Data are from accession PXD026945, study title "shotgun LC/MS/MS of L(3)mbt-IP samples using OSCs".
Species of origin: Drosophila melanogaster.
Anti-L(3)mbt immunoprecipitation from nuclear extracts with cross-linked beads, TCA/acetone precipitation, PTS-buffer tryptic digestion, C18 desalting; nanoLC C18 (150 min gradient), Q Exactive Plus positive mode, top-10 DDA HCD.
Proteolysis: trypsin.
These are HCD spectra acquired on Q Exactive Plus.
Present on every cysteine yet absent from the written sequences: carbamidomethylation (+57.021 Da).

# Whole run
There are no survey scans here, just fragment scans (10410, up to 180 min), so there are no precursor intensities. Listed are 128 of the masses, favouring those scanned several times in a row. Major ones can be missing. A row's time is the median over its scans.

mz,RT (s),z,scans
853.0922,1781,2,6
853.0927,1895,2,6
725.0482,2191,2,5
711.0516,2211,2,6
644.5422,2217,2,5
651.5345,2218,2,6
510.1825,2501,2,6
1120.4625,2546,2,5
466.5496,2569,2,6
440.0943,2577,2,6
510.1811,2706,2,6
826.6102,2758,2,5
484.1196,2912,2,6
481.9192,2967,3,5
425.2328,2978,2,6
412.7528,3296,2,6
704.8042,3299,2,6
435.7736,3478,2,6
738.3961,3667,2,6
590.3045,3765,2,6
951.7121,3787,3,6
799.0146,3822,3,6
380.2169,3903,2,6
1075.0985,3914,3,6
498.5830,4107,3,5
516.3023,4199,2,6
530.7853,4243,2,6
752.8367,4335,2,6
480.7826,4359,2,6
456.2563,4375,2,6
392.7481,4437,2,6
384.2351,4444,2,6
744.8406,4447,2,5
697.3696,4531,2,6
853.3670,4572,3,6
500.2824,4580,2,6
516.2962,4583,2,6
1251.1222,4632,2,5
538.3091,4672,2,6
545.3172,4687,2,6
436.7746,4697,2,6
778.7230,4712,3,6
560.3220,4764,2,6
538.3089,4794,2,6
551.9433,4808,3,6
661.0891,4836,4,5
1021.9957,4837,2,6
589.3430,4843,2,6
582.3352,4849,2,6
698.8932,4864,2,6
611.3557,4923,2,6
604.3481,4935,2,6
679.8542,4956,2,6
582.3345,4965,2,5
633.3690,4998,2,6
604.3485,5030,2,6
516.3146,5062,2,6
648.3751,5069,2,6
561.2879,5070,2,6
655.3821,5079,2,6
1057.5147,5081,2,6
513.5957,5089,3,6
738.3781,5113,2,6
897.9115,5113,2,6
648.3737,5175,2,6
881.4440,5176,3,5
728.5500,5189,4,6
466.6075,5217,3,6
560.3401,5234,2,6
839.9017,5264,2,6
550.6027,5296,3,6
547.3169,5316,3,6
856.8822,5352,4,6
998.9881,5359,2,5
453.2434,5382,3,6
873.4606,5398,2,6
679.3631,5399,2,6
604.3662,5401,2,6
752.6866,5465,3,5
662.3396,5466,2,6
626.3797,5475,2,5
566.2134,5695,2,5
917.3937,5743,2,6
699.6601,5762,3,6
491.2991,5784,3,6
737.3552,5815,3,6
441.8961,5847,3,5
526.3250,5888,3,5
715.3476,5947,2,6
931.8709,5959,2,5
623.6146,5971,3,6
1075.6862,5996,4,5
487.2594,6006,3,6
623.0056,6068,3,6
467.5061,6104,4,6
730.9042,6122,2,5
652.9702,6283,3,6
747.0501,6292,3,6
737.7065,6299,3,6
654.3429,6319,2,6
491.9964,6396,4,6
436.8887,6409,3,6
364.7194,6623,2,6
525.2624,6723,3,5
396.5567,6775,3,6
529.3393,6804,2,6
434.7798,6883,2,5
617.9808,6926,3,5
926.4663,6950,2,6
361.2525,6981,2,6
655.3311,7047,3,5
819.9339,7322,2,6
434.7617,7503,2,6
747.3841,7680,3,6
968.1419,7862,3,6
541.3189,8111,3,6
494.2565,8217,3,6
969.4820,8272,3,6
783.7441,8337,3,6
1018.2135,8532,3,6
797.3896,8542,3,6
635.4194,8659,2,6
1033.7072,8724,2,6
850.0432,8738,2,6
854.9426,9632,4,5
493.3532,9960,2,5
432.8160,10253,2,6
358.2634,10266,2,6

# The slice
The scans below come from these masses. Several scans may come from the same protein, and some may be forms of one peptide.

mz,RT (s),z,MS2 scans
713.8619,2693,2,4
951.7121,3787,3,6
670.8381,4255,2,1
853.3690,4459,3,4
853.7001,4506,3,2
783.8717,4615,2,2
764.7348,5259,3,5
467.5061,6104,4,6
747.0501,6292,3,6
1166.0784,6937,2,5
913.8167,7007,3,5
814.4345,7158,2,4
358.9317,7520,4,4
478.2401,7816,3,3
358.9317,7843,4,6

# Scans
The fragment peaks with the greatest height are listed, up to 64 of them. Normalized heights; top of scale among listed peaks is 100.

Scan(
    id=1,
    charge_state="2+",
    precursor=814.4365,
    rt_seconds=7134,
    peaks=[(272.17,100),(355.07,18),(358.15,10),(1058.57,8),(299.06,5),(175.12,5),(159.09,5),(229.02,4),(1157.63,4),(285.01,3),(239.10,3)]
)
Peaks accounted for:
175.12,y1 +R
272.17,y2 +P
1058.57,y9
1157.63,y10 +V
358.15,b3 +WGN
159.09,imm(W)
Peptide call: WGNIVDVVVMKDPR (high)

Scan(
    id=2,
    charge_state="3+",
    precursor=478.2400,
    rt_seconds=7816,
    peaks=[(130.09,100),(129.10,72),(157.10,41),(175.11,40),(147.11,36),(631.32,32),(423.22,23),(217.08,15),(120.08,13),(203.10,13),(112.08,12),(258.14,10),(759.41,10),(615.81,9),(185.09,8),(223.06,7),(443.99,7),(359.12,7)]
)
Peaks accounted for:
147.11,y1 +K
423.22,y3 +FE
631.32,y5 +AH
615.81,y10 2+
203.10,b2 +TT
129.10,y1-H2O
130.09,y1-NH3
258.14,y2-H2O
185.09,b2-H2O
175.11,a2
217.08,int TD
359.12,int DEN
120.08,imm(F)
Peptide call: TTDENLKAHFEK (high)

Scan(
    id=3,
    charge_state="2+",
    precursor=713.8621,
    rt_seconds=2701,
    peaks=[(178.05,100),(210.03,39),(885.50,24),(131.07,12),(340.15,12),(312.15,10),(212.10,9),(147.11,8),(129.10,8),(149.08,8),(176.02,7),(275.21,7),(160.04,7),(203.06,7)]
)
Peaks accounted for:
147.11,y1 +K
275.21,y2 +K
885.50,y9
340.15,b3 +[-17.0265]-QDI
129.10,y1-H2O
312.15,a3
Peptide call: [-17.0265]-QDIDSPNAGATVKK (high)

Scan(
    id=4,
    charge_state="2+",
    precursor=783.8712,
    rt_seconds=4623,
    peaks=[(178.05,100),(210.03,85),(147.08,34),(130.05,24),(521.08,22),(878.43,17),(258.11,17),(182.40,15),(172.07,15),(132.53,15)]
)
Peaks accounted for: none made
Peptide call: no reliable match

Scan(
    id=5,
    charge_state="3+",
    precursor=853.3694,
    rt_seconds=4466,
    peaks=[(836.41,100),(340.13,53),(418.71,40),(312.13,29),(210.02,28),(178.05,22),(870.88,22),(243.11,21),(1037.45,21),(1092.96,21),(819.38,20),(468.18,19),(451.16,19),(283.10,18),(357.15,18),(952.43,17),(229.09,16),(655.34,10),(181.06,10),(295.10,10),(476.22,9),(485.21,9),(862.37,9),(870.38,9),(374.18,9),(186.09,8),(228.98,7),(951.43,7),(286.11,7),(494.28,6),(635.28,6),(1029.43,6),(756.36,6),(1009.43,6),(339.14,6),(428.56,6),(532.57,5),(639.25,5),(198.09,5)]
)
Peaks accounted for:
494.28,y3 +RRY
836.41,y7
418.71,y7 2+
951.43,y8 +N[+0.9840]
476.22,y8 2+
635.28,y11 2+ +GFN
870.38,y16 2+
1037.45,y19 2+ +GNY
186.09,b3 +AGG
243.11,b4 +G
357.15,b5 +N
485.21,b6 +Q
819.38,y7-NH3
1092.96,y20-NH3 2+
339.14,b5-H2O
340.13,b5-NH3
468.18,b6-NH3
229.09,int NN
286.11,int GNN
Peptide call: AGGGNQGNYGGNNQGFNN[+0.9840]GGNNRRY (high)

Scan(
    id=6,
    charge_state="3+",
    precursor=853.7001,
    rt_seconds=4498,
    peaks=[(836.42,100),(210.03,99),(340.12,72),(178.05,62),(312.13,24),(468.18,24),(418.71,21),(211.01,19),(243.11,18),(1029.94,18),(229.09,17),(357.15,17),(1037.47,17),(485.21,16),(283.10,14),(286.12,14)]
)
Peaks accounted for:
836.42,y7
418.71,y7 2+
243.11,b4
357.15,b5 +N
485.21,b6 +Q
340.12,b5-NH3
468.18,b6-NH3
229.09,int NN
286.12,int GNN
Peptide call: AGGGNQGNYGGNNQGFNN[+0.9840]GGNNRRY as its M+1 isotope (low)

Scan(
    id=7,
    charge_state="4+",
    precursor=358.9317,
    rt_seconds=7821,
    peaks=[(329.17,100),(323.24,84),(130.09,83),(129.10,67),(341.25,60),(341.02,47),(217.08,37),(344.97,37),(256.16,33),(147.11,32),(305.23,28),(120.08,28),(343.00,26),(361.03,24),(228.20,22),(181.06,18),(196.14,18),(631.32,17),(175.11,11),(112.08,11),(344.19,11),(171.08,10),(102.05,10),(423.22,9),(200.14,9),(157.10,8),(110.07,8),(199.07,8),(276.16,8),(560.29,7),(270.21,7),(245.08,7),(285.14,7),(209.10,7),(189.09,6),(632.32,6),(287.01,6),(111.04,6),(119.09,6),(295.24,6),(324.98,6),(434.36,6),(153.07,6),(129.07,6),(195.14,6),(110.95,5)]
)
Same neutral mass as scan 2, in a different charge state and at about the same time. The peaks in common include that scan's y1, y3 and y5.
Peaks accounted for:
147.11,y1 +K
276.16,y2 +E
423.22,y3 +F
560.29,y4 +H
631.32,y5 +A
129.10,y1-H2O
130.09,y1-NH3
175.11,a2
102.05,imm(E)
110.07,imm(H)
120.08,imm(F)
Peptide call: TTDENLKAHFEK (high)

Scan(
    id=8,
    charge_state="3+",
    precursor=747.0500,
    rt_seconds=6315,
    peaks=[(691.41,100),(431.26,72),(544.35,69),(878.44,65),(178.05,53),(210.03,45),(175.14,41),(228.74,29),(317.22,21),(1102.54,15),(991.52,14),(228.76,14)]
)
Peaks accounted for: none made
Peptide call: not identified

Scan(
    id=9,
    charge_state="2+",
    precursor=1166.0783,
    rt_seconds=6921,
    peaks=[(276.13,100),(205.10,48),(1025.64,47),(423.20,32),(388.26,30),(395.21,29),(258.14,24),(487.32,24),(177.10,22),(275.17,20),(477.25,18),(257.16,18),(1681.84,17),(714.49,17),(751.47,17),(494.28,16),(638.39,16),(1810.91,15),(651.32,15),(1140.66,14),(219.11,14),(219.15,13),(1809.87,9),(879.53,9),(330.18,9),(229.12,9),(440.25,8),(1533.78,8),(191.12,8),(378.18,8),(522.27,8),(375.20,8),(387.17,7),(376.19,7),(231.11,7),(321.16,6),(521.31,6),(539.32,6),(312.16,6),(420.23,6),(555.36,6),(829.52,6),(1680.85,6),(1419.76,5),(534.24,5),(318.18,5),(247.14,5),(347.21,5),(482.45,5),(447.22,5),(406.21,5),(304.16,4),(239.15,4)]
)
Peaks accounted for:
275.17,y2 +QK
388.26,y3 +L
487.32,y4 +V
714.49,y6 +KV
829.52,y7 +D
1025.64,y9 +PV
1140.66,y10 +D
1533.78,y13 +DDY
1680.85,y14 +F
205.10,b2 +GF
276.13,b3 +A
423.20,b4 +F
522.27,b5 +V
651.32,b6 +E
257.16,y2-H2O
258.14,y2-NH3
177.10,a2
395.21,a4
494.28,a5
191.12,int FA-CO
219.11,int FA
219.15,int FV-CO
229.12,int VE
247.14,int FV
312.16,int DPV
318.18,int AFV
376.19,int FVE
440.25,int PVDK
447.22,int AFVE
539.32,int PVDKV
638.39,int PVDKVV
Peptide call: GFAFVEFDDYDPVDKVVLQK (very high)

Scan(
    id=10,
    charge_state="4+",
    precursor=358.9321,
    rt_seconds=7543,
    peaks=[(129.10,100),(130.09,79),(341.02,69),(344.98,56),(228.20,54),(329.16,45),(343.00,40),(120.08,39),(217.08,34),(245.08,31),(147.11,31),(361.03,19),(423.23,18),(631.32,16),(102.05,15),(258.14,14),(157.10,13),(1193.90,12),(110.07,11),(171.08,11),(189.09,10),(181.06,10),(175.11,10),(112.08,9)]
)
The same neutral mass as scan 2, in a different charge state, but 5 min earlier. Shared peaks include that scan's y1, y3 and y5.
Peaks accounted for:
147.11,y1 +K
423.23,y3 +FE
631.32,y5 +AH
129.10,y1-H2O
130.09,y1-NH3
258.14,y2-H2O
175.11,a2
102.05,imm(E)
110.07,imm(H)
120.08,imm(F)
Peptide call: TTDENLKAHFEK (high)

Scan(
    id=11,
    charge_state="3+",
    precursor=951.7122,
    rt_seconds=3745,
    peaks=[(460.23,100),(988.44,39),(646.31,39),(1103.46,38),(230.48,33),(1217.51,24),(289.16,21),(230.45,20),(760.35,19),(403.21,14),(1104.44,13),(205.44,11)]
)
Peaks accounted for:
289.16,y2 +NR
403.21,y3 +N
460.23,y4 +G
646.31,y5 +W
760.35,y6 +N
988.44,y9 +GGN
1103.46,y10 +N[+0.9840]
1217.51,y11 +N
Peptide call: GNMGGGNYGNQNGGGNWNN[+0.9840]GGNNWGNNR as its M+1 isotope (high)

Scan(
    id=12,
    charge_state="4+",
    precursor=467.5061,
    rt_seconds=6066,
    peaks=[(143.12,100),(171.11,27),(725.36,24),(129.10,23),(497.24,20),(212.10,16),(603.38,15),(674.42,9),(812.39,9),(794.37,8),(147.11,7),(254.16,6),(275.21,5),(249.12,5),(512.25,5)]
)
Peaks accounted for:
147.11,y1 +K
275.21,y2 +K
603.38,y6
674.42,y7 +A
171.11,b2 +AV
129.10,y1-H2O
143.12,a2
212.10,int PN
254.16,int PR
497.24,int PRQD
512.25,int PNAGAT
725.36,int PRQDID
Peptide call: AVPRQDIDSPNAGATVKK (high)

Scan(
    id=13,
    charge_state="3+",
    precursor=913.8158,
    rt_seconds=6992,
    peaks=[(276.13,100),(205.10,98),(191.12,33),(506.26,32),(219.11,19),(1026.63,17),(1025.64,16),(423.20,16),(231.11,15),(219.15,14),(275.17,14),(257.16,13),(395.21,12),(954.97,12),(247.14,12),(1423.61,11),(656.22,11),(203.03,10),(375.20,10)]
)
Peaks accounted for: none made
Peptide call: not identified

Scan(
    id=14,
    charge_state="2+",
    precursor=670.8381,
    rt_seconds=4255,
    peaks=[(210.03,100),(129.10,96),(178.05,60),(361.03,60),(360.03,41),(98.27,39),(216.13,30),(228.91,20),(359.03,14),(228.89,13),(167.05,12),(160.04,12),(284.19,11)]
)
Peaks accounted for: none made
Peptide call: KNTFDM[+15.9949]GELLR as its M+1 isotope (low)

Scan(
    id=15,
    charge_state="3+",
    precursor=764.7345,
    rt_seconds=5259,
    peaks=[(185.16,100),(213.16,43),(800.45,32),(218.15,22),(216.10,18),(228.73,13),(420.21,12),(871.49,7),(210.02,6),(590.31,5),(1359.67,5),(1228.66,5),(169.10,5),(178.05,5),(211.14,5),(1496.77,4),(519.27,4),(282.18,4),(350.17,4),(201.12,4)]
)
Peaks accounted for:
218.15,y2 +AK
420.21,y4 +SD
519.27,y5 +V
590.31,y6 +A
800.45,y8 +PL
871.49,y9 +A
1228.66,y12 +EEV
1359.67,y13 +M
1496.77,y14 +H
213.16,b2 +IV
201.12,y2-NH3
185.16,a2
169.10,int PA
211.14,int PL
216.10,int TN
282.18,int APL
Peptide call: IVTNTPAVHMEEVAPLAVSDAK (high)

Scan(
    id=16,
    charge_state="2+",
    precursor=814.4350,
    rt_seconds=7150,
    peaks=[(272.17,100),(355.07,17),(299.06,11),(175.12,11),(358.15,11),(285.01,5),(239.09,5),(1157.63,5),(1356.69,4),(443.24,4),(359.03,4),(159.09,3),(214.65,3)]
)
Same precursor as scan 1 and at about the same time. Shared peaks include that scan's b3, y1, y2 and y10.
Peaks accounted for:
175.12,y1 +R
272.17,y2 +P
1157.63,y10
358.15,b3 +WGN
1356.69,b12
159.09,imm(W)
Peptide call: WGNIVDVVVMKDPR (high)

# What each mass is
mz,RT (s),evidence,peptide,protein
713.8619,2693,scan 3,[-17.0265]-QDIDSPNAGATVKK,Hrb98DE
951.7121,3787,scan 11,GNMGGGNYGNQNGGGNWNN[+0.9840]GGNNWGNNR as its M+1 isotope,Hrb98DE
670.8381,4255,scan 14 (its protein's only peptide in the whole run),KNTFDM[+15.9949]GELLR as its M+1 isotope (only a guess),"GH09976p (Q9VTJ5), if the peptide is right (rests on one peptide)"
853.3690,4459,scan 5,AGGGNQGNYGGNNQGFNN[+0.9840]GGNNRRY,Hrb98DE
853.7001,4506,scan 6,AGGGNQGNYGGNNQGFNN[+0.9840]GGNNRRY as its M+1 isotope (uncertain),"Hrb98DE, if the peptide is right"
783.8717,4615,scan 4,unknown,-
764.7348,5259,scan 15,IVTNTPAVHMEEVAPLAVSDAK,U3 small nucleolar ribonucleoprotein protein MPP10 (Q9VLK1)
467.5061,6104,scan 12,AVPRQDIDSPNAGATVKK,Hrb98DE
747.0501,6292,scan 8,unknown,-
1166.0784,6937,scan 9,GFAFVEFDDYDPVDKVVLQK,Hrb98DE
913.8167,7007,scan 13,unknown,-
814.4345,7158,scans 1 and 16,WGNIVDVVVMKDPR,Hrb98DE
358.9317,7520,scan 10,TTDENLKAHFEK,Hrb98DE
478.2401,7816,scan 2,TTDENLKAHFEK,Hrb98DE
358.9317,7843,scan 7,TTDENLKAHFEK,Hrb98DE

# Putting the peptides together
- Scans 1, 2, 3, 5, 7, 9, 10, 11, 12 and 16: 7 peptides of Heterogeneous nuclear ribonucleoprotein A1 (Hrb98DE, P07909). These scans cover residues 42-67, 106-123, 164-183, 223-250 and 341-365 of its 365 residues. Scan 6 may belong here too.